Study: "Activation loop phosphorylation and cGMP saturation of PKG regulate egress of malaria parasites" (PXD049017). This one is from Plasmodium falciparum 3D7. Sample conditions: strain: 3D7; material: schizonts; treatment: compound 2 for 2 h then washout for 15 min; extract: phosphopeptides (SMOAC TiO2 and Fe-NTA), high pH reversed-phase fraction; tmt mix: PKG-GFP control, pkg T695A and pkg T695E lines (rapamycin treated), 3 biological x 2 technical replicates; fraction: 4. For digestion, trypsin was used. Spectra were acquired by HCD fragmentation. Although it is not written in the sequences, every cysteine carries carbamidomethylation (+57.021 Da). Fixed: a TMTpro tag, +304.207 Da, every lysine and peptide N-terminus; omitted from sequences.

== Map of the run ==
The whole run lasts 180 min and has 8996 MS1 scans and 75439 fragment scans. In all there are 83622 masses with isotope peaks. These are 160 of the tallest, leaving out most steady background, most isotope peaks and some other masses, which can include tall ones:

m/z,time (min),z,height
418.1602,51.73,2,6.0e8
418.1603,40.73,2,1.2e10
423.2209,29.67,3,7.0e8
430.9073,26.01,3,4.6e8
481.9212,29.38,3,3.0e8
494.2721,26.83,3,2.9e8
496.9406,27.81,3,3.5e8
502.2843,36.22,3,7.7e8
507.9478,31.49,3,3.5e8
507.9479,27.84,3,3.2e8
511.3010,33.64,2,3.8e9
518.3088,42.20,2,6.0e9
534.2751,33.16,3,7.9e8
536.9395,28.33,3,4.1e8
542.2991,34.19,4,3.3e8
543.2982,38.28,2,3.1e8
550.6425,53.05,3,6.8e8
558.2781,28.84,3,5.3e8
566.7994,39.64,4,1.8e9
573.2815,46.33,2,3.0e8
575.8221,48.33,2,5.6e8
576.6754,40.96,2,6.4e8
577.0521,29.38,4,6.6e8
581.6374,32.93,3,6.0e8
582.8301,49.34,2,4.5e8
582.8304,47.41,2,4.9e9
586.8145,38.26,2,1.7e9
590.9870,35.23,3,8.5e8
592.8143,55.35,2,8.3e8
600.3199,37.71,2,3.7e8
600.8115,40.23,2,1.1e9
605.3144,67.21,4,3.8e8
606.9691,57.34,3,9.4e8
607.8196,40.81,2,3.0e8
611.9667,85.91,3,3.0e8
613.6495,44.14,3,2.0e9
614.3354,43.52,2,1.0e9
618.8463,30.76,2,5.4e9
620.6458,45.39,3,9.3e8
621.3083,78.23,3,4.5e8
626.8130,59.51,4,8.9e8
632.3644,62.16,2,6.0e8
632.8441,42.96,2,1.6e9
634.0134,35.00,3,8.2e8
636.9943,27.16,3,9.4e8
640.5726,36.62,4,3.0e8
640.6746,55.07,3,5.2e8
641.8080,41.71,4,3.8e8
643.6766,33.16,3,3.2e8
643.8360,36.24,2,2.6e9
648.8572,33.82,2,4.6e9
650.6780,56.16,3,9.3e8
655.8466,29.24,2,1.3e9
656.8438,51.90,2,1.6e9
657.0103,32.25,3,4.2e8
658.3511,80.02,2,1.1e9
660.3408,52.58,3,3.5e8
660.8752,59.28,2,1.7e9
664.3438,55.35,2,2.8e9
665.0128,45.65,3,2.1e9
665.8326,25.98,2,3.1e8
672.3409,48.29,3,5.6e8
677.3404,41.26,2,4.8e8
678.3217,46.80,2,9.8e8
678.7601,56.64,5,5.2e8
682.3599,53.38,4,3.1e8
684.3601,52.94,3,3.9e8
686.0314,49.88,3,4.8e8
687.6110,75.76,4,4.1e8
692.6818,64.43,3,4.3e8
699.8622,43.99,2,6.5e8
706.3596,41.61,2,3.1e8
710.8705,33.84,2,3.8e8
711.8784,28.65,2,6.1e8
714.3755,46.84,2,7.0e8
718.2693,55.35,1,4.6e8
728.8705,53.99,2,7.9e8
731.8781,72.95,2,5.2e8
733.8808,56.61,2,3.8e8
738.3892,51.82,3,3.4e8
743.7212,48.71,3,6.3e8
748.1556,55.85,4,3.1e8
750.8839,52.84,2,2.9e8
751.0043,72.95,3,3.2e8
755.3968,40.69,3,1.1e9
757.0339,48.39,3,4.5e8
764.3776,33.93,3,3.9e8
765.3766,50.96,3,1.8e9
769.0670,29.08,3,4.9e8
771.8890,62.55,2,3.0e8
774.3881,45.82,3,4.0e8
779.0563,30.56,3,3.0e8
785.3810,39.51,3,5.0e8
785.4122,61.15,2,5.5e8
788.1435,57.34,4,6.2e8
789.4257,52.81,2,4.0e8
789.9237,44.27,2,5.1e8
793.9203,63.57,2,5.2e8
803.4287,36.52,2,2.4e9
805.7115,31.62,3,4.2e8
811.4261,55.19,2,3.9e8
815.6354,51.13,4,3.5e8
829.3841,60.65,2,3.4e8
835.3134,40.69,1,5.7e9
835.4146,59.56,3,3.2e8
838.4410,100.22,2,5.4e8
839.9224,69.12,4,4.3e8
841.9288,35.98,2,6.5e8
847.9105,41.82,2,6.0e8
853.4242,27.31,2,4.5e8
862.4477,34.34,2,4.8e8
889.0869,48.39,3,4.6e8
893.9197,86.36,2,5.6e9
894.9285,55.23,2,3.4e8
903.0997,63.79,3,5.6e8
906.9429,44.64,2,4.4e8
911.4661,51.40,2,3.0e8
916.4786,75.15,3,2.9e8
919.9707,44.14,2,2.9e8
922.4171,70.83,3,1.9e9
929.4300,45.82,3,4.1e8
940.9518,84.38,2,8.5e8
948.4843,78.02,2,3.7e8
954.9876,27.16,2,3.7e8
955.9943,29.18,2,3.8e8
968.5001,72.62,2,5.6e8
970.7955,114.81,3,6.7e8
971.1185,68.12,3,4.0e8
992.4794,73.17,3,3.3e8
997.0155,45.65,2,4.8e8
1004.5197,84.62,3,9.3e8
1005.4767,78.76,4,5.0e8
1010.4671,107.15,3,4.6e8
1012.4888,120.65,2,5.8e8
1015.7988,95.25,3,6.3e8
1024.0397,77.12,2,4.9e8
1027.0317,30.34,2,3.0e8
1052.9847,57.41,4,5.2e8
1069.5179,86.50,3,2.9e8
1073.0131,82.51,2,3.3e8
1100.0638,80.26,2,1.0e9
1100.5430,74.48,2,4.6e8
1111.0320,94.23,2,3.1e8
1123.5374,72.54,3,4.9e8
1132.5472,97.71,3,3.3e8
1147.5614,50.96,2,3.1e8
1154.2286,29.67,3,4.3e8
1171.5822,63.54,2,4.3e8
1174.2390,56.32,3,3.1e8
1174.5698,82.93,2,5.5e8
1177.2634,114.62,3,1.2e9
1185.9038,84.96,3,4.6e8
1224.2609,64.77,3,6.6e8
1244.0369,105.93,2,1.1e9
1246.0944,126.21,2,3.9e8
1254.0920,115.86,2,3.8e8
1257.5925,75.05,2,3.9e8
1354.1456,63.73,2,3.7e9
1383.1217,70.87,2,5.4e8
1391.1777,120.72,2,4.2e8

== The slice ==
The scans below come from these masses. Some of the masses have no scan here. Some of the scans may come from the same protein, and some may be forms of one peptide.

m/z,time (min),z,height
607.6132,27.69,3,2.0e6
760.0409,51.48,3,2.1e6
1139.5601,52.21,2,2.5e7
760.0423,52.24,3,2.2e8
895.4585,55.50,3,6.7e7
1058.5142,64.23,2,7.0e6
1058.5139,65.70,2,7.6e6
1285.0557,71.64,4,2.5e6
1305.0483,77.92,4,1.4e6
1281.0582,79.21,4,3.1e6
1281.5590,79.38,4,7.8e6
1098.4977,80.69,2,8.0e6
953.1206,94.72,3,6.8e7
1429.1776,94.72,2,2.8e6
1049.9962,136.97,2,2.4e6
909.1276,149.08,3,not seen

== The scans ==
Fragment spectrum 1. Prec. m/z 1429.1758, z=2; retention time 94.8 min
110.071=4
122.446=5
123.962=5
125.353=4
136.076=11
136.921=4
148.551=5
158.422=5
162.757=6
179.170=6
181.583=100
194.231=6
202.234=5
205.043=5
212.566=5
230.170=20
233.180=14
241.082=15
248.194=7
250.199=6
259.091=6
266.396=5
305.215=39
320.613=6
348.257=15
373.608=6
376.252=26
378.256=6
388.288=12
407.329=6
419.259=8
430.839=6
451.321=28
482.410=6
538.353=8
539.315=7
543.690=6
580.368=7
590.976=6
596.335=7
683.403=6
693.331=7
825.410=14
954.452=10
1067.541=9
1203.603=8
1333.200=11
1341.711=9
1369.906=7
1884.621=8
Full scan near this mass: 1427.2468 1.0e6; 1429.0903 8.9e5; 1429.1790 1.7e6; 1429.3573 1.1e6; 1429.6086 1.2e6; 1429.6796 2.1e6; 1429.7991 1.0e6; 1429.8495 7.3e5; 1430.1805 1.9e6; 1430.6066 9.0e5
Explained peaks:
  451.321 y1
  538.353 y2
  376.252 b1
  539.315 b2
  596.335 b3
  825.410 b5
  954.452 b6
  1067.541 b7
  683.403 y3-18
  348.257 a1
  136.076 Y immonium
  305.215 whole tag
Proposed peptide: AYGNDELY[Phospho]LNPAQRS[Phospho]YSK
Assignment confidence: 50%
Competing matches: AYGNDELYLNPAQRS[Phospho]Y[Phospho]SK (confidence 10%); AYGNDELYLNPAQRS[Phospho]YS[Phospho]K (confidence 10%); AYGNDELY[Phospho]LNPAQRSY[Phospho]SK (confidence 5%); another sequence or form (confidence 25%)

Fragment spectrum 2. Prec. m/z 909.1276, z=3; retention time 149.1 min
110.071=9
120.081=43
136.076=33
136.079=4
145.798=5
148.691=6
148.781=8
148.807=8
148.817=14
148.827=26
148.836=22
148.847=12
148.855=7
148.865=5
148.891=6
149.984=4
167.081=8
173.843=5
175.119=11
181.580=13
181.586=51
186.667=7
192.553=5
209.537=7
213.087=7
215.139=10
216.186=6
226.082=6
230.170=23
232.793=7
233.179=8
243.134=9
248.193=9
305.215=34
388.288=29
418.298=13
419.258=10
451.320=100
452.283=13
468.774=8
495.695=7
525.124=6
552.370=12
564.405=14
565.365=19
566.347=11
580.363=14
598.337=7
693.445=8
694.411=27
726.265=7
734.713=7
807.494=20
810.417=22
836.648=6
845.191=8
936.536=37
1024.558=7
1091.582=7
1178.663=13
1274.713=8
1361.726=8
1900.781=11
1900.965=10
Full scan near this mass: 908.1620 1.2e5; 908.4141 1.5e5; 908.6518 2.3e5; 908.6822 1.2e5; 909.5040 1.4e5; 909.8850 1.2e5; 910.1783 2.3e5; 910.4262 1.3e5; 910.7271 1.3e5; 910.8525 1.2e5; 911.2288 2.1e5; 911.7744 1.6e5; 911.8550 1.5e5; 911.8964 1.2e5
Explained peaks:
  451.320 y1
  566.347 y2
  810.417 y4
  1024.558 y6
  452.283 b1
  565.365 b2
  694.411 b3
  807.494 b4
  936.536 b5
  1178.663 b7
  1361.726 b9-98
  120.081 F immonium
  305.215 whole tag
Proposed peptide: FLEIEIENS[Phospho]IETLDEDK
Assignment confidence: 95%
Competing matches: FLEIEIENSIET[Phospho]LDEDK (confidence 5%)

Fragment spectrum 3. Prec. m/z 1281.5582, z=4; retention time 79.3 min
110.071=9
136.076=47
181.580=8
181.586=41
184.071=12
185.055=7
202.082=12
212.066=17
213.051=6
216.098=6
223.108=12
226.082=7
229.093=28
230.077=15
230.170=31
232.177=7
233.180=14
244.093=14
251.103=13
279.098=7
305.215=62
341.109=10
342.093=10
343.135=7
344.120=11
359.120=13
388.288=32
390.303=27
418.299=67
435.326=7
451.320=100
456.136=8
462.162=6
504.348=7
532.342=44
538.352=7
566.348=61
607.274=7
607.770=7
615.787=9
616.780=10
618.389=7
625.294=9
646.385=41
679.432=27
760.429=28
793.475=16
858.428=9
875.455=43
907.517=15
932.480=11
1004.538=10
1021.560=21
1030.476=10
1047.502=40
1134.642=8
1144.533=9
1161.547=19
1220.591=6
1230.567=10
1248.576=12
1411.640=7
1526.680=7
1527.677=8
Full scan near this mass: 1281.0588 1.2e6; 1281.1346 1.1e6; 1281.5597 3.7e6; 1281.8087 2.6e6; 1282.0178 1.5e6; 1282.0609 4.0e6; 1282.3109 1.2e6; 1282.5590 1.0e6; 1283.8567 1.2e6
Explained peaks:
  451.320 y1
  566.348 y2
  679.432 y3
  793.475 y4
  907.517 y5
  1021.560 y6
  1134.642 y7
  418.299 b1
  532.342 b2
  646.385 b3
  760.429 b4
  875.455 b5
  932.480 b6
  1047.502 b7
  1161.547 b8
  1248.576 b9
  1411.640 b10
  1526.680 b11
  1004.538 y6-17
  858.428 b5-17
  1030.476 b7-17
  1230.567 b9-18
  390.303 a1
  504.348 a2
  618.389 a3
  1220.591 a9
  184.071 internal-NS-18
  202.082 internal-NS
  216.098 internal-NE-28
  223.108 internal-SY-28
  226.082 internal-NE-18
  229.093 internal-NN
  230.077 internal-ND
  244.093 internal-NE
  251.103 internal-SY
  279.098 internal-YD
  341.109 internal-DNE-18
  343.135 internal-NNN
  344.120 internal-NND
  359.120 internal-DNE
  110.071 H immonium
  136.076 Y immonium
  305.215 whole tag
  1527.677 b11 M+1
Proposed peptide: LNNNDGDNSYDNENDMINNDYNERHS[Phospho]GNNSYINNNLDK via the M+2 peak
Assignment confidence: 45%
Competing matches: LNNNDGDNSYDNENDMINNDYNERHSGNNS[Phospho]YINNNLDK via the M+2 peak (confidence 40%); another sequence or form (confidence 15%)

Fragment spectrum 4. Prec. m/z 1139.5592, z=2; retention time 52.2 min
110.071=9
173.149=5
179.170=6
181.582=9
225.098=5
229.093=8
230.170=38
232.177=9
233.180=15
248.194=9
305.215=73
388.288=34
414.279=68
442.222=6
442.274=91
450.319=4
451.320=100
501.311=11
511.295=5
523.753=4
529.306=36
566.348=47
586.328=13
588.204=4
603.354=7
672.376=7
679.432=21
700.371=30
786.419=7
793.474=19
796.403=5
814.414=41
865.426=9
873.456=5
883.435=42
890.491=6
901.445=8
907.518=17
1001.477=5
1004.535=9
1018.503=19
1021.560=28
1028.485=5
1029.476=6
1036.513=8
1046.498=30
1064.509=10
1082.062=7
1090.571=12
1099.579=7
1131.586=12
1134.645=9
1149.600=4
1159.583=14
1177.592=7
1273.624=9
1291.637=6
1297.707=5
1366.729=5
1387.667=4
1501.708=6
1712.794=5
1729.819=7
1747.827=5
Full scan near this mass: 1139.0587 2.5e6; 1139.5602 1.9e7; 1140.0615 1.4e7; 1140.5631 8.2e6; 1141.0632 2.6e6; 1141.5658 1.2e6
Explained peaks:
  451.320 y1
  566.348 y2
  679.432 y3
  793.474 y4
  907.518 y5
  1021.560 y6
  1134.645 y7
  1297.707 y8
  442.274 b1
  529.306 b2
  586.328 b3
  700.371 b4
  814.414 b5
  890.491 y5-17
  1004.535 y6-17
  1366.729 y9-98
  511.295 b2-18
  796.403 b5-18
  883.435 b6-98
  1046.498 b7-98
  523.753 b7-98^2
  1159.583 b8-98
  1273.624 b9-98
  1387.667 b10-98
  1501.708 b11-98
  1729.819 b13-98
  414.279 a1
  501.311 a2
  672.376 a4
  786.419 a5
  1090.571 precursor-98^2
  229.093 internal-NN
  110.071 H immonium
  305.215 whole tag
Proposed peptide: HSGNNS[Phospho]YINNNLDK
Assignment confidence: 99%

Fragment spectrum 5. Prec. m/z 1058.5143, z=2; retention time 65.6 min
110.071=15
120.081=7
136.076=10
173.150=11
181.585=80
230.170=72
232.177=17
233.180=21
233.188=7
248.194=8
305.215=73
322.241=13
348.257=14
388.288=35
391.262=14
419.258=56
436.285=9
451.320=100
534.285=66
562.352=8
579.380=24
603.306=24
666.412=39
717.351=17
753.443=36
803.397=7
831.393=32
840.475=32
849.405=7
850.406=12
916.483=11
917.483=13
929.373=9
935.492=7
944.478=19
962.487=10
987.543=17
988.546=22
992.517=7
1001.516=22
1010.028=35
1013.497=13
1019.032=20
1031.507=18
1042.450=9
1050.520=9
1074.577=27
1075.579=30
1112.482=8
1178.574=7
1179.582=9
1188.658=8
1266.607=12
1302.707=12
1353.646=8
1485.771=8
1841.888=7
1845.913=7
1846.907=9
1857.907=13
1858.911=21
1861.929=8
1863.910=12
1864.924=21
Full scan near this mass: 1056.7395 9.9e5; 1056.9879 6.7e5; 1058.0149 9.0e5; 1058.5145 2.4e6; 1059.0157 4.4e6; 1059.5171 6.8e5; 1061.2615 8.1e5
Explained peaks:
  451.320 y1
  579.380 y2
  666.412 y3
  753.443 y4
  840.475 y5
  987.543 y6
  1074.577 y7
  419.258 b1
  534.285 b2
  929.373 b5
  1042.450 b6
  562.352 y2-17
  603.306 b3-98
  717.351 b4-98
  831.393 b5-98
  944.478 b6-98
  1031.507 b7-98
  1178.574 b8-98
  391.262 a1
  120.081 F immonium
  305.215 whole tag
  1075.579 y7 M+1
  1179.582 b8-98 M+1
Proposed peptide: NDS[Phospho]NNLSFSSSQK
Assignment confidence: 99%

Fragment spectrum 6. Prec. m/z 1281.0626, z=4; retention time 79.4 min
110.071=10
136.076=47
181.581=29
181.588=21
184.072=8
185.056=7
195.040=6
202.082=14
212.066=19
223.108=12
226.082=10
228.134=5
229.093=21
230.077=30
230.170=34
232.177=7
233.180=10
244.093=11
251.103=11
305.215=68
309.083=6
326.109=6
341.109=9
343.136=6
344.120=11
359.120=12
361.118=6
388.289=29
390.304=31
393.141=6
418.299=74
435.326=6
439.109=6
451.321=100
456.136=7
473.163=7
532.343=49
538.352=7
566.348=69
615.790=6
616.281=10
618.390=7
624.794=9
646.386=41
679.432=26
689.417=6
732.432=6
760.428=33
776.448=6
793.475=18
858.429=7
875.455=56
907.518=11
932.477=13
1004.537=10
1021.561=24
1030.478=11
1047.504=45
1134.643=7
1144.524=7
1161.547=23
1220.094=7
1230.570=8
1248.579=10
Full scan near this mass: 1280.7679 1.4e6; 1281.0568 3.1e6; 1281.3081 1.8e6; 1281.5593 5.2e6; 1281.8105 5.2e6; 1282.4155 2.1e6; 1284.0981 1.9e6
Explained peaks:
  451.321 y1
  566.348 y2
  679.432 y3
  793.475 y4
  907.518 y5
  1021.561 y6
  1134.643 y7
  418.299 b1
  532.343 b2
  646.386 b3
  760.428 b4
  875.455 b5
  932.477 b6
  1047.504 b7
  1161.547 b8
  1248.579 b9
  776.448 y4-17
  1004.537 y6-17
  858.429 b5-17
  1030.478 b7-17
  1144.524 b8-17
  1230.570 b9-18
  390.304 a1
  618.390 a3
  732.432 a4
  184.072 internal-NS-18
  202.082 internal-NS
  223.108 internal-SY-28
  226.082 internal-NE-18
  228.134 internal-IN
  229.093 internal-NN
  230.077 internal-ND
  244.093 internal-NE
  251.103 internal-SY
  341.109 internal-DNE-18
  343.136 internal-NNN
  344.120 internal-NND
  359.120 internal-DNE
  361.118 internal-NDM
  393.141 internal-YDN
  473.163 internal-DNEN
  110.071 H immonium
  136.076 Y immonium
  305.215 whole tag
Proposed peptide: LNNNDGDNSYDNENDMINNDYNERHS[Phospho]GNNSYINNNLDK
Assignment confidence: 40%
Competing matches: LNNNDGDNSYDNENDMINNDYNERHSGNNS[Phospho]YINNNLDK (confidence 35%); another sequence or form (confidence 25%)

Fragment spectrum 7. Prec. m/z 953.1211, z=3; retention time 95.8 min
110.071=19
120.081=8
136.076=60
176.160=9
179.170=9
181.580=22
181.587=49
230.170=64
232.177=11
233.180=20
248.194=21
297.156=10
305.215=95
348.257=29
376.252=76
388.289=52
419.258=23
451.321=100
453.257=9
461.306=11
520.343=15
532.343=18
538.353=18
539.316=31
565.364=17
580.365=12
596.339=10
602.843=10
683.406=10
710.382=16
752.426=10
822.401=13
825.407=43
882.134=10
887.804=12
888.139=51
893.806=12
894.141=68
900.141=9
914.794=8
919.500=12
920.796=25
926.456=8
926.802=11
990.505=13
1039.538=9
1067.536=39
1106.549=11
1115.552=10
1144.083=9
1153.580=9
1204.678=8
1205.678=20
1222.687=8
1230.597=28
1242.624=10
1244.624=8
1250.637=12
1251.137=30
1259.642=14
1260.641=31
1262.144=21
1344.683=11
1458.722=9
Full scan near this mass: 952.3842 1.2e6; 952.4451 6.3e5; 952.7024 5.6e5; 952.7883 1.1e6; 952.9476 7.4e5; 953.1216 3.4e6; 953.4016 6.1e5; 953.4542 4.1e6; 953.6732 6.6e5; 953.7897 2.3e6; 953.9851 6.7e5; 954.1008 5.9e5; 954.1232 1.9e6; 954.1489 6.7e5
Explained peaks:
  451.321 y1
  376.252 b1
  539.316 b2
  596.339 b3
  710.382 b4
  825.407 b5
  1067.536 b7
  1230.597 b8
  520.343 y2-98
  683.406 y3-98
  348.257 a1
  1039.538 a7
  297.156 internal-PAQ
  453.257 internal-PAQR
  136.076 Y immonium
  305.215 whole tag
Proposed peptide: AYGNDELYLNPAQRS[Phospho]YS[Phospho]K
Assignment confidence: 65%
Competing matches: AYGNDELY[Phospho]LNPAQRS[Phospho]YSK (confidence 15%); AYGNDELYLNPAQRS[Phospho]Y[Phospho]SK (confidence 10%); AYGNDELY[Phospho]LNPAQRSYS[Phospho]K (confidence 5%)

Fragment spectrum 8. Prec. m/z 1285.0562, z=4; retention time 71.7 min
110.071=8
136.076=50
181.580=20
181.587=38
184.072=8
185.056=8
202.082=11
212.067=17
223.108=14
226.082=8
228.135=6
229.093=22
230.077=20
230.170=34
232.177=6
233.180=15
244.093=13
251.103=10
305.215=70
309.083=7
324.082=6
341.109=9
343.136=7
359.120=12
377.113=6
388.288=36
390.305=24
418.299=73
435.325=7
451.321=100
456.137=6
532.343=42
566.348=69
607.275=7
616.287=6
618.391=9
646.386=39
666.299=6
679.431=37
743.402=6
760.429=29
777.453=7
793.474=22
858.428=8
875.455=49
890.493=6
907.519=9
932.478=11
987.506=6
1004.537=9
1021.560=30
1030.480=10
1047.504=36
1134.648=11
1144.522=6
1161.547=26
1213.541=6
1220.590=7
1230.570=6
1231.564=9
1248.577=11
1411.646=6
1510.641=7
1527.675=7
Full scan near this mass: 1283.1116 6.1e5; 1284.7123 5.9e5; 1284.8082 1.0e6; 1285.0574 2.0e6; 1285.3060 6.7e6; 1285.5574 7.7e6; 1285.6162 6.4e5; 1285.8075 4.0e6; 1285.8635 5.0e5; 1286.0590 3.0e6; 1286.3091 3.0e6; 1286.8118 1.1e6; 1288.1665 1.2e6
Explained peaks:
  451.321 y1
  566.348 y2
  679.431 y3
  793.474 y4
  907.519 y5
  1021.560 y6
  1134.648 y7
  418.299 b1
  532.343 b2
  646.386 b3
  760.429 b4
  875.455 b5
  932.478 b6
  1047.504 b7
  1161.547 b8
  1248.577 b9
  1411.646 b10
  890.493 y5-17
  1004.537 y6-17
  743.402 b4-17
  858.428 b5-17
  1030.480 b7-17
  1144.522 b8-17
  1230.570 b9-18
  1231.564 b9-17
  390.305 a1
  618.391 a3
  1220.590 a9
  184.072 internal-NS-18
  202.082 internal-NS
  223.108 internal-SY-28
  226.082 internal-NE-18
  228.135 internal-IN
  229.093 internal-NN
  230.077 internal-ND
  244.093 internal-NE
  251.103 internal-SY
  341.109 internal-DNE-18
  343.136 internal-NNN
  359.120 internal-DNE
  377.113 internal-NDM[Oxidation]
  110.071 H immonium
  136.076 Y immonium
  305.215 whole tag
Proposed peptide: LNNNDGDNSYDNENDM[Oxidation]INNDYNERHS[Phospho]GNNSYINNNLDK
Assignment confidence: 45%
Competing matches: LNNNDGDNSYDNENDM[Oxidation]INNDYNERHSGNNS[Phospho]YINNNLDK (confidence 40%); another sequence or form (confidence 15%)

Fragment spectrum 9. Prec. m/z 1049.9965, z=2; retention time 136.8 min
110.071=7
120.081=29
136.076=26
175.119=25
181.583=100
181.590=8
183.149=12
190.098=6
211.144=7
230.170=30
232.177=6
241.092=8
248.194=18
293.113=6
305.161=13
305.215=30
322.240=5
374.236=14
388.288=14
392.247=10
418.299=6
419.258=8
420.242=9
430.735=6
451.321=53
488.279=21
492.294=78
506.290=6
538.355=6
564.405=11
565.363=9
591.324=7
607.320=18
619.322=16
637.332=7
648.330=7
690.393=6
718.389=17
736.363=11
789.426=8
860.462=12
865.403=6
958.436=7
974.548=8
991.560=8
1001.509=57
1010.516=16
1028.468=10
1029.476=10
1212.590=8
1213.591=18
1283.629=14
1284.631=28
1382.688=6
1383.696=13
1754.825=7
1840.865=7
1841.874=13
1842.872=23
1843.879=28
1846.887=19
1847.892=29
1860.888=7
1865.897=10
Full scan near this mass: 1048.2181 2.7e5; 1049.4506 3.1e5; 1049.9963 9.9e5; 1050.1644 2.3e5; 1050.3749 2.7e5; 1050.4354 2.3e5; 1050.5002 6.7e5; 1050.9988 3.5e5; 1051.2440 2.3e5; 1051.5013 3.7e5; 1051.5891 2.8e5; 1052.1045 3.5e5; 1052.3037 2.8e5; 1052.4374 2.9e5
Explained peaks:
  175.119 y1
  492.294 y4
  607.320 y5
  736.363 y6
  865.403 y7
  1028.468 y8
  1212.590 y10
  1283.629 y11
  1382.688 y12
  958.436 b6
  305.161 y2-17
  488.279 b2-98
  619.322 b3-98
  718.389 b4-98
  789.426 b5-98
  860.462 b6-98
  120.081 F immonium
  136.076 Y immonium
  305.215 whole tag
  1029.476 y8 M+1
Proposed peptide: S[Phospho]NMVAAIYEEDAVFR
Assignment confidence: 99%

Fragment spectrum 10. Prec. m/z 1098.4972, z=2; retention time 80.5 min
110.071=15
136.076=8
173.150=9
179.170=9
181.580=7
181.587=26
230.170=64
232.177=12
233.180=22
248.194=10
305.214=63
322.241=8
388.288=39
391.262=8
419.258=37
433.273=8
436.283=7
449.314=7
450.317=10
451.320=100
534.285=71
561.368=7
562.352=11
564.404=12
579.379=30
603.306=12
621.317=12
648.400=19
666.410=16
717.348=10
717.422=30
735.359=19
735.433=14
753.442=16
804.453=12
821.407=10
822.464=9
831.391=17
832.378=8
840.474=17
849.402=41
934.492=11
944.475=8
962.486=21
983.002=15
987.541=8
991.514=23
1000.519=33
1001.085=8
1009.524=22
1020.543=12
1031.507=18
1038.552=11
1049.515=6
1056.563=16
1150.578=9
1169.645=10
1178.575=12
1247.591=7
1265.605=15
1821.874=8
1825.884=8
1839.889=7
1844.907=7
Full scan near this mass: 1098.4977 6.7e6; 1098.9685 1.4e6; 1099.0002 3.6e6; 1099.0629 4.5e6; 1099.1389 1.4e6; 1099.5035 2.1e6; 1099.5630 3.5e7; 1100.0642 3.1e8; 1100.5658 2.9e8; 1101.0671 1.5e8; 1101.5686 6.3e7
Relative to scan 5, the neutral mass is about 79.97 Da heavier. Recurring here: scan 5's b1, b2, y1, y2, y3 and y4.
Explained peaks:
  451.320 y1
  579.379 y2
  666.410 y3
  753.442 y4
  419.258 b1
  534.285 b2
  621.317 b3
  735.359 b4
  849.402 b5
  962.486 b6
  561.368 y2-18
  562.352 y2-17
  648.400 y3-18
  735.433 y4-18
  822.464 y5-98
  603.306 b3-18
  717.348 b4-18
  831.391 b5-18
  832.378 b5-17
  944.475 b6-18
  1031.507 b7-98
  1178.575 b8-98
  391.262 a1
  821.407 a5
  934.492 a6
  1049.515 precursor-98^2
  305.214 whole tag
Proposed peptide: NDSNNLS[Phospho]FS[Phospho]SSQK
Assignment confidence: 55%
Competing matches: NDSNNLS[Phospho]FSS[Phospho]SQK (confidence 30%); NDSNNLSFS[Phospho]S[Phospho]SQK (confidence 5%)

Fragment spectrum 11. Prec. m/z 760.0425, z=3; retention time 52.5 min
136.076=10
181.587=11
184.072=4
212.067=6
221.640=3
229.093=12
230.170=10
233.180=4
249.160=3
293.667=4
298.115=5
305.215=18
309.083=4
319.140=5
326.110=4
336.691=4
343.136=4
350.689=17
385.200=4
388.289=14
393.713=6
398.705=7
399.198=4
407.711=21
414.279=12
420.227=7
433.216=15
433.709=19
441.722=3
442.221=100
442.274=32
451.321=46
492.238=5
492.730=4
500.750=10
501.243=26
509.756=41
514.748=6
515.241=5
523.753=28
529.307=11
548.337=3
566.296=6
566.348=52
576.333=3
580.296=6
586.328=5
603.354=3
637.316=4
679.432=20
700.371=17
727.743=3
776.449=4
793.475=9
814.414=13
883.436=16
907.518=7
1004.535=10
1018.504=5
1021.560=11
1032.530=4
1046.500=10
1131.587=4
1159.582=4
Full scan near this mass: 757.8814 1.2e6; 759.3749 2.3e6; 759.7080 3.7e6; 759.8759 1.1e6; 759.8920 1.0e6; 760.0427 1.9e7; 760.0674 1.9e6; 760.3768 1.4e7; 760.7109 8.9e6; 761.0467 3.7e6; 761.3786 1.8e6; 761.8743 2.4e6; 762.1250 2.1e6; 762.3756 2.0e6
The same neutral mass as scan 4, in a different charge state and at about the same time. Shared peaks include that scan's b4, b5, y1, y2, y3, y4, y5 and y6.
Explained peaks:
  451.321 y1
  566.348 y2
  679.432 y3
  793.475 y4
  907.518 y5
  1021.560 y6
  442.274 b1
  221.640 b1^2
  529.307 b2
  586.328 b3
  293.667 b3^2
  700.371 b4
  350.689 b4^2
  814.414 b5
  407.711 b5^2
  548.337 y2-18
  776.449 y4-17
  1004.535 y6-17
  398.705 b5-18^2
  399.198 b5-17^2
  883.436 b6-98
  442.221 b6-98^2
  1046.500 b7-98
  523.753 b7-98^2
  1159.582 b8-98
  580.296 b8-98^2
  637.316 b9-98^2
  414.279 a1
  229.093 internal-NN
  343.136 internal-NNN
  136.076 Y immonium
  305.215 whole tag
Proposed peptide: HSGNNS[Phospho]YINNNLDK
Assignment confidence: 99%

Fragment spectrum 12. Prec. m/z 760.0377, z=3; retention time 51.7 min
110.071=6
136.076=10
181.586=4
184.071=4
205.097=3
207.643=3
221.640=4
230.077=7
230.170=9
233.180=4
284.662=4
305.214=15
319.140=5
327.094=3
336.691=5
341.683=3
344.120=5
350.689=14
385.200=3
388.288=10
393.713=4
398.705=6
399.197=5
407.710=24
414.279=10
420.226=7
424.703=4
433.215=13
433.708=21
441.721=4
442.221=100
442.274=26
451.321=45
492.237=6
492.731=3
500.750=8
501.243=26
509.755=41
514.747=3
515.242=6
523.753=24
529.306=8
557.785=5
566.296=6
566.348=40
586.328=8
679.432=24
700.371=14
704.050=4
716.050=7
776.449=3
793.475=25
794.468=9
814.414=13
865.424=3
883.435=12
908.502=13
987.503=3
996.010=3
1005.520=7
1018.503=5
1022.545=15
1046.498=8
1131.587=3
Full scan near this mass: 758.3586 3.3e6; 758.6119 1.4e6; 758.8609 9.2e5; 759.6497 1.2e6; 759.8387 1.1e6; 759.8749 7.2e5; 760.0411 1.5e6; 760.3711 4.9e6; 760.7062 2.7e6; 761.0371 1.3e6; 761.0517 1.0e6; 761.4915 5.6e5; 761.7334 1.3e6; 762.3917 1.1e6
Same neutral mass as scan 4, in a different charge state and at about the same time. Shared peaks include that scan's b2, b3, b4, b5, y1, y2, y3 and y4.
Explained peaks:
  451.321 y1
  566.348 y2
  679.432 y3
  793.475 y4
  442.274 b1
  221.640 b1^2
  529.306 b2
  586.328 b3
  700.371 b4
  350.689 b4^2
  814.414 b5
  407.710 b5^2
  776.449 y4-17
  284.662 b3-18^2
  341.683 b4-18^2
  398.705 b5-18^2
  399.197 b5-17^2
  883.435 b6-98
  442.221 b6-98^2
  1046.498 b7-98
  523.753 b7-98^2
  865.424 b13-98^2
  414.279 a1
  110.071 H immonium
  136.076 Y immonium
  305.214 whole tag
Proposed peptide: HSGNNS[Phospho]YINNNLDK
Assignment confidence: 90%

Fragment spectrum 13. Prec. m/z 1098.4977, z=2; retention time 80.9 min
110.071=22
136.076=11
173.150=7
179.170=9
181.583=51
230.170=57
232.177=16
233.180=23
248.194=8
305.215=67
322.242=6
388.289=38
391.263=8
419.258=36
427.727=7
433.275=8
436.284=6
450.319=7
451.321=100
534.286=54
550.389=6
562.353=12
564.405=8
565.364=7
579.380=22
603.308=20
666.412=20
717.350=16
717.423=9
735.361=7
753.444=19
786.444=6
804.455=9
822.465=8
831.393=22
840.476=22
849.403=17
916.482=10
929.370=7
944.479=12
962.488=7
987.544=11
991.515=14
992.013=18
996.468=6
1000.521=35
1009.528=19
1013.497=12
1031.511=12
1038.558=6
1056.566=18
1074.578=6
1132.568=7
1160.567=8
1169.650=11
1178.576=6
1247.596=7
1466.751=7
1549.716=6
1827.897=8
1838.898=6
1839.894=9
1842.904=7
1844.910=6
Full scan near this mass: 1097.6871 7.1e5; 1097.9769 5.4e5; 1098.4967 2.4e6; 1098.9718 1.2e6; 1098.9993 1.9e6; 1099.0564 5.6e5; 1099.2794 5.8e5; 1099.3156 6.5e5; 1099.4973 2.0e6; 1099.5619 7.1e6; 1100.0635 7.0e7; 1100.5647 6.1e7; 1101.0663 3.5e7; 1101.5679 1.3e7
Relative to scan 5, this peptide measures about 79.97 Da heavier. The peaks in common include that scan's b2, b5, y1, y2, y3, y4, y5 and y6.
Explained peaks:
  451.321 y1
  579.380 y2
  666.412 y3
  753.444 y4
  840.476 y5
  987.544 y6
  419.258 b1
  534.286 b2
  929.370 b5
  562.353 y2-17
  822.465 y5-18
  1056.566 y7-98
  1169.650 y8-98
  603.308 b3-98
  717.350 b4-98
  831.393 b5-98
  944.479 b6-98
  391.263 a1
  305.215 whole tag
Proposed peptide: NDS[Phospho]NNLS[Phospho]FSSSQK
Assignment confidence: 80%
Competing matches: NDS[Phospho]NNLSFS[Phospho]SSQK (confidence 15%)

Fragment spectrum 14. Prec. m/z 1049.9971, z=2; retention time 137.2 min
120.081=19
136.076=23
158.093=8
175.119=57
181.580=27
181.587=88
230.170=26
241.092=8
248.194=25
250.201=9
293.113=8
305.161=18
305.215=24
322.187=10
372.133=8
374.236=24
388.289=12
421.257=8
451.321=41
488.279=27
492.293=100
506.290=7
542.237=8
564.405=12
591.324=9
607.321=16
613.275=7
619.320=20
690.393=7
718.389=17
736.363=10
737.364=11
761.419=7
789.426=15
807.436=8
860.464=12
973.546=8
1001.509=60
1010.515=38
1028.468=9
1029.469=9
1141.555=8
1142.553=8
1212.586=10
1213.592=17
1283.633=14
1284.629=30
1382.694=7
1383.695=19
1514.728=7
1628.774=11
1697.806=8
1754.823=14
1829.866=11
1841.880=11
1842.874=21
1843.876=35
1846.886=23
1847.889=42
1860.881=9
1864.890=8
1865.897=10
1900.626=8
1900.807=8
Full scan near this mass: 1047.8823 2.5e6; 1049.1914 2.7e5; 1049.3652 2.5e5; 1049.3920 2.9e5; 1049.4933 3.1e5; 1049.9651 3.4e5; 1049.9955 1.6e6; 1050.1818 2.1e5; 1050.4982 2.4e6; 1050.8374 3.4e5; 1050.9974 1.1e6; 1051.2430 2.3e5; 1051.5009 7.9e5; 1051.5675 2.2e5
Same precursor as scan 9 and at about the same time. Shared peaks include scan 9's y1, y4, y5, y6, y8, y10, y11 and y12.
Explained peaks:
  175.119 y1
  322.187 y2
  421.257 y3
  492.293 y4
  607.321 y5
  736.363 y6
  1028.468 y8
  1141.555 y9
  1212.586 y10
  1283.633 y11
  1382.694 y12
  158.093 y1-17
  305.161 y2-17
  488.279 b2-98
  619.320 b3-98
  718.389 b4-98
  789.426 b5-98
  860.464 b6-98
  973.546 b7-98
  120.081 F immonium
  136.076 Y immonium
  305.215 whole tag
  1029.469 y8 M+1
  1142.553 y9 M+1
Proposed peptide: S[Phospho]NMVAAIYEEDAVFR
Assignment confidence: 99%

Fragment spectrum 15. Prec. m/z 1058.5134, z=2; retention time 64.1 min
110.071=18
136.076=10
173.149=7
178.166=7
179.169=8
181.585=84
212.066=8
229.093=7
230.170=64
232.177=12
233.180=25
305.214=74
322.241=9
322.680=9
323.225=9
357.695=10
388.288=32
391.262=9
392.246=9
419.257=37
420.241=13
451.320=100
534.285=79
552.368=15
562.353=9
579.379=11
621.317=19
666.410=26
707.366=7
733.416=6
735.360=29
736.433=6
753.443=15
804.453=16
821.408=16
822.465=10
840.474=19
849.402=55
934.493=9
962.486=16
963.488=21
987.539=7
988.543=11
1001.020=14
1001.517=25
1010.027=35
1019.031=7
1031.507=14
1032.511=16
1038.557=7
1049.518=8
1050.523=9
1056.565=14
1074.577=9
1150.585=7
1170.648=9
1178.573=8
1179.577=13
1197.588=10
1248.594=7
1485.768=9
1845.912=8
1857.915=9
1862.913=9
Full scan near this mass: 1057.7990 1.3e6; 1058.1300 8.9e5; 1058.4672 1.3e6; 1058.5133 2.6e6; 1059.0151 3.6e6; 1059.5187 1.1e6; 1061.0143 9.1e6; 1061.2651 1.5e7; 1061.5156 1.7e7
Same precursor as scan 5. A modification may sit on another residue here, which would move the fragments between the two sites. Shared peaks include that scan's b1, b2, y1, y2, y3, y4, y5 and y6.
Explained peaks:
  451.320 y1
  579.379 y2
  666.410 y3
  753.443 y4
  840.474 y5
  987.539 y6
  419.257 b1
  534.285 b2
  621.317 b3
  735.360 b4
  849.402 b5
  962.486 b6
  562.353 y2-17
  822.465 y5-18
  1056.565 y7-98
  1031.507 b7-98
  1178.573 b8-98
  391.262 a1
  707.366 a4
  821.408 a5
  934.493 a6
  1049.518 precursor-18^2
  229.093 internal-NN
  305.214 whole tag
  1032.511 b7-98 M+1
Proposed peptide: NDSNNLS[Phospho]FSSSQK
Assignment confidence: 95%

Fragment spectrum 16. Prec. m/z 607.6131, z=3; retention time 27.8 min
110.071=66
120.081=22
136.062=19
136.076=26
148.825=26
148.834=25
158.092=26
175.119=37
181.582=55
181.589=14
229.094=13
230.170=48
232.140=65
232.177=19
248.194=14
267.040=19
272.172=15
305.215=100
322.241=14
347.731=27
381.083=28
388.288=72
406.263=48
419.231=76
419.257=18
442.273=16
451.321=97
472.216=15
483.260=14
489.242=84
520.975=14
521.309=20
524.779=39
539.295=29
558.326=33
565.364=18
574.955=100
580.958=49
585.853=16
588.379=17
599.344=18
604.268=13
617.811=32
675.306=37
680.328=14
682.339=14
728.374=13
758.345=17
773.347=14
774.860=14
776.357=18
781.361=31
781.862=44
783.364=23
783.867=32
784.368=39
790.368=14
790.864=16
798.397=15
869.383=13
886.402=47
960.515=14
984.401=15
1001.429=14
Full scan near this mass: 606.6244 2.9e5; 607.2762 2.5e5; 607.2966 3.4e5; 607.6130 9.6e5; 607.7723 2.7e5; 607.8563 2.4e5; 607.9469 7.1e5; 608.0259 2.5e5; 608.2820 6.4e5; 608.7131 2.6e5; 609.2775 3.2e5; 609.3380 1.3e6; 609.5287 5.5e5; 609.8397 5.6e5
Explained peaks:
  175.119 y1
  232.140 y2
  489.242 y4
  604.268 y5
  675.306 y6
  419.257 b1
  419.231 b4^2
  483.260 b5^2
  158.092 y1-17
  472.216 y4-17
  758.345 y7-98
  886.402 y8-98
  1001.429 y9-98
  524.779 b6-98^2
  617.811 b8-98^2
  574.955 precursor-98^3
  120.081 F immonium
  305.215 whole tag
Proposed peptide: NRFDQT[Phospho]ADQEGR
Assignment confidence: 99%

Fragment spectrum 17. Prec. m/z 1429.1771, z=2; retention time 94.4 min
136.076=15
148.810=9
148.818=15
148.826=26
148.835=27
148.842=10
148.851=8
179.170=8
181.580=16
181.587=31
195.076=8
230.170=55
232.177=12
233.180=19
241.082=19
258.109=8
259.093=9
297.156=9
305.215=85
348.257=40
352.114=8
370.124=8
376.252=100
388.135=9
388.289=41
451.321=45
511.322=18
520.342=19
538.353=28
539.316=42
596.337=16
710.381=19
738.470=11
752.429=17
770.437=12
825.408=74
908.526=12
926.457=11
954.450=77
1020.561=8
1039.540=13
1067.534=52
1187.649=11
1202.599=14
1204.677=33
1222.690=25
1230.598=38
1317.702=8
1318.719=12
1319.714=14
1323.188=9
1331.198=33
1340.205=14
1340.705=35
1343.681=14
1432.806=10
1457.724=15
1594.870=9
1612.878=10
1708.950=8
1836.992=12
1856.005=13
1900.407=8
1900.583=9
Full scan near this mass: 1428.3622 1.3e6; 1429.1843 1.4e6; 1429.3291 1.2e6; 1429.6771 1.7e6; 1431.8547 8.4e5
Explained peaks:
  451.321 y1
  538.353 y2
  376.252 b1
  539.316 b2
  596.337 b3
  710.381 b4
  825.408 b5
  954.450 b6
  1067.534 b7
  1230.598 b8
  1343.681 b9
  1457.724 b10
  520.342 y2-18
  348.257 a1
  511.322 a2
  926.457 a6
  1039.540 a7
  1202.599 a8
  297.156 internal-PAQ
  136.076 Y immonium
  305.215 whole tag
Proposed peptide: AYGNDELYLNPAQRS[Phospho]Y[Phospho]SK
Assignment confidence: 50%
Competing matches: AYGNDELYLNPAQRS[Phospho]YS[Phospho]K (confidence 35%); AYGNDELYLNPAQRSY[Phospho]S[Phospho]K (confidence 10%)

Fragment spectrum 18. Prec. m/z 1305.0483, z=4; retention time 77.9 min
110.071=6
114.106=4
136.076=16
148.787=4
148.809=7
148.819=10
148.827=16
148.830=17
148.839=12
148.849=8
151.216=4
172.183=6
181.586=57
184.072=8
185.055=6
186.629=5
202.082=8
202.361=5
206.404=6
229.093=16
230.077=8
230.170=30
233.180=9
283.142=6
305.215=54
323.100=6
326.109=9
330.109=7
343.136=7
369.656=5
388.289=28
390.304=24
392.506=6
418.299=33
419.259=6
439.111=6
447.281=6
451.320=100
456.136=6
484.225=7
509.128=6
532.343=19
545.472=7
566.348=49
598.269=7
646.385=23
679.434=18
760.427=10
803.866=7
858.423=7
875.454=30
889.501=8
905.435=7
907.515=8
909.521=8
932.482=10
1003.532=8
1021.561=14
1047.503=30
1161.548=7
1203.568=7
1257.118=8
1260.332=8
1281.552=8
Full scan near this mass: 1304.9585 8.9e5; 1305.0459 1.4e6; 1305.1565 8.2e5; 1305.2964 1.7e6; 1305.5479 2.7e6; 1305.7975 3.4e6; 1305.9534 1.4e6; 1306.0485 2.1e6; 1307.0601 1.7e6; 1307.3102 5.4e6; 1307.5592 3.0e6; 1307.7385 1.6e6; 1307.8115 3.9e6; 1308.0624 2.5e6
Explained peaks:
  451.320 y1
  566.348 y2
  679.434 y3
  907.515 y5
  1021.561 y6
  418.299 b1
  532.343 b2
  646.385 b3
  760.427 b4
  875.454 b5
  932.482 b6
  1047.503 b7
  1161.548 b8
  889.501 y5-18
  858.423 b5-17
  390.304 a1
  202.082 internal-ND-28
  229.093 internal-NN
  230.077 internal-ND
  343.136 internal-NNN
  110.071 H immonium
  136.076 Y immonium
  305.215 whole tag
Proposed peptide: LNNNDGDNS[Phospho]YDNENDM[Oxidation]INNDYNERHSGNNS[Phospho]YINNNLDK
Assignment confidence: 15%
Competing matches: LNNNDGDNS[Phospho]YDNENDM[Oxidation]INNDYNERHS[Phospho]GNNSYINNNLDK (confidence 15%); LNNNDGDNSYDNENDM[Oxidation]INNDYNERHS[Phospho]GNNS[Phospho]YINNNLDK (confidence 15%); LNNNDGDNSY[Phospho]DNENDM[Oxidation]INNDYNERHSGNNS[Phospho]YINNNLDK (confidence 5%); another sequence or form (confidence 50%)

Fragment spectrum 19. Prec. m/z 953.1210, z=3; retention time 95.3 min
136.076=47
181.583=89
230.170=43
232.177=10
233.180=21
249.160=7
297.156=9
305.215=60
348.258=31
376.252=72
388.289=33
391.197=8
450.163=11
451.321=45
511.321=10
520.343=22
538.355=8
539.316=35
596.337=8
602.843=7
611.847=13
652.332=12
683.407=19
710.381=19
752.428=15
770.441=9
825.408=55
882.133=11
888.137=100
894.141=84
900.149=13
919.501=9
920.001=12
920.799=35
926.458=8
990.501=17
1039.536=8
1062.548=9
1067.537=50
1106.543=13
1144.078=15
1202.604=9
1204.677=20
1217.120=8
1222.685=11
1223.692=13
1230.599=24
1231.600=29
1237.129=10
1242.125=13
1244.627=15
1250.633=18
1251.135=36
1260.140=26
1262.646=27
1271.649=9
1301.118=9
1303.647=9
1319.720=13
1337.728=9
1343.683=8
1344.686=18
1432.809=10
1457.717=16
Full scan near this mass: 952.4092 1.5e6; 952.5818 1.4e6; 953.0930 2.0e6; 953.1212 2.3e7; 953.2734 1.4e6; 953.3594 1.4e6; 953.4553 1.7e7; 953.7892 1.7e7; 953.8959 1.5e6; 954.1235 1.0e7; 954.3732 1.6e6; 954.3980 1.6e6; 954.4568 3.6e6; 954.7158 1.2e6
Explained peaks:
  451.321 y1
  391.197 y3^2
  376.252 b1
  539.316 b2
  596.337 b3
  710.381 b4
  825.408 b5
  1067.537 b7
  1230.599 b8
  1343.683 b9
  1457.717 b10
  520.343 y2-98
  683.407 y3-98
  348.258 a1
  511.321 a2
  1039.536 a7
  1202.604 a8
  297.156 internal-PAQ
  450.163 internal-YGND
  136.076 Y immonium
  305.215 whole tag
  1231.600 b8 M+1
Proposed peptide: AYGNDELYLNPAQRS[Phospho]YS[Phospho]K
Assignment confidence: 70%
Competing matches: AYGNDELY[Phospho]LNPAQRSYS[Phospho]K (confidence 20%); AYGNDELY[Phospho]LNPAQRS[Phospho]YSK (confidence 5%)

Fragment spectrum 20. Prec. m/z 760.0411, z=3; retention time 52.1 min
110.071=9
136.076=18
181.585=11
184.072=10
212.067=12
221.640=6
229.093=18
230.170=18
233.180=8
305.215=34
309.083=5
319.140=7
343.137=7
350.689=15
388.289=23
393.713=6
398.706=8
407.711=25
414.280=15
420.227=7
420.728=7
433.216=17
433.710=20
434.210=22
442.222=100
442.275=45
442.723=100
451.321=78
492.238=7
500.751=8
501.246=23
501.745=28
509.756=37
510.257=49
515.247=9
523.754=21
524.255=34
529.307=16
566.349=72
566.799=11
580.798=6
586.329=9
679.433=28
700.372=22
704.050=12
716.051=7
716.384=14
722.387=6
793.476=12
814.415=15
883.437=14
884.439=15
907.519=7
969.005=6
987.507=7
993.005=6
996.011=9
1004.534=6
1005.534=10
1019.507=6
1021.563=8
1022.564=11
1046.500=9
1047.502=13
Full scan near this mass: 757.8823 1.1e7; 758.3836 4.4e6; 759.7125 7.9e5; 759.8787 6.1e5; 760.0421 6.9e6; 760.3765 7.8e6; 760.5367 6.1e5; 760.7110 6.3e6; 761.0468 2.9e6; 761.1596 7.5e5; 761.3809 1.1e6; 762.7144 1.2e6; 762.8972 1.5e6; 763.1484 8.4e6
The same neutral mass as scan 4, in a different charge state and at about the same time. Recurring here: that scan's b4, b5, y1, y2, y3, y4, y5 and y6.
Explained peaks:
  451.321 y1
  566.349 y2
  679.433 y3
  793.476 y4
  907.519 y5
  1021.563 y6
  442.275 b1
  221.640 b1^2
  529.307 b2
  586.329 b3
  700.372 b4
  350.689 b4^2
  814.415 b5
  407.711 b5^2
  1004.534 y6-17
  398.706 b5-18^2
  883.437 b6-98
  442.222 b6-98^2
  1046.500 b7-98
  523.754 b7-98^2
  414.280 a1
  229.093 internal-NN
  343.137 internal-NNN
  110.071 H immonium
  136.076 Y immonium
  305.215 whole tag
  442.723 b6-98^2 M+1
  884.439 b6-98 M+1
Proposed peptide: HSGNNS[Phospho]YINNNLDK
Assignment confidence: 99%

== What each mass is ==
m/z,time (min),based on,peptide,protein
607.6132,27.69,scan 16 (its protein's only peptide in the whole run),NRFDQT[Phospho]ADQEGR,CK1 (rests on one peptide)
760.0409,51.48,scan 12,HSGNNS[Phospho]YINNNLDK,"Major facilitator superfamily-related transporter, putative (C6KSY4)"
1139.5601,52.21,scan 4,HSGNNS[Phospho]YINNNLDK,"Major facilitator superfamily-related transporter, putative (C6KSY4)"
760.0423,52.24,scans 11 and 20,HSGNNS[Phospho]YINNNLDK,"Major facilitator superfamily-related transporter, putative (C6KSY4)"
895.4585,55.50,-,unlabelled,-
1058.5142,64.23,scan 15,NDSNNLS[Phospho]FSSSQK,"Major facilitator superfamily-related transporter, putative (C6KSY4)"
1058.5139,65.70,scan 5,NDS[Phospho]NNLSFSSSQK,"Major facilitator superfamily-related transporter, putative (C6KSY4)"
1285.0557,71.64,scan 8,LNNNDGDNSYDNENDM[Oxidation]INNDYNERHS[Phospho]GNNSYINNNLDK (only a guess),"Major facilitator superfamily-related transporter, putative (C6KSY4), if the peptide is right"
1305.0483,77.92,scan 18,LNNNDGDNS[Phospho]YDNENDM[Oxidation]INNDYNERHSGNNS[Phospho]YINNNLDK (only a guess),"Major facilitator superfamily-related transporter, putative (C6KSY4), if the peptide is right"
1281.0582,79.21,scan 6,LNNNDGDNSYDNENDMINNDYNERHS[Phospho]GNNSYINNNLDK (only a guess),"Major facilitator superfamily-related transporter, putative (C6KSY4), if the peptide is right"
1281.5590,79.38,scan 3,LNNNDGDNSYDNENDMINNDYNERHS[Phospho]GNNSYINNNLDK via the M+2 peak (only a guess),"Major facilitator superfamily-related transporter, putative (C6KSY4), if the peptide is right"
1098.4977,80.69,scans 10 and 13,NDS[Phospho]NNLS[Phospho]FSSSQK (site uncertain),"Major facilitator superfamily-related transporter, putative (C6KSY4)"
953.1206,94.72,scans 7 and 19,AYGNDELYLNPAQRS[Phospho]YS[Phospho]K (site uncertain),"Major facilitator superfamily-related transporter, putative (C6KSY4)"
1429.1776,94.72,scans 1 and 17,AYGNDELYLNPAQRS[Phospho]Y[Phospho]SK (site uncertain),"Major facilitator superfamily-related transporter, putative (C6KSY4)"
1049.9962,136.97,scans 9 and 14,S[Phospho]NMVAAIYEEDAVFR,"Major facilitator superfamily-related transporter, putative (C6KSY4)"
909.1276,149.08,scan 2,FLEIEIENS[Phospho]IETLDEDK (site uncertain),"Major facilitator superfamily-related transporter, putative (C6KSY4)"

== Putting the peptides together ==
- Scans 1, 2, 4, 5, 7, 9, 10, 11, 12, 13, 14, 15, 17, 19 and 20: 5 peptides of Major facilitator superfamily-related transporter, putative (PF3D7_0614300, C6KSY4). These scans cover residues 467-481, 488-500, 525-538, 544-561 and 567-583 of its 853 residues. Scans 3, 6, 8 and 18 may belong here too.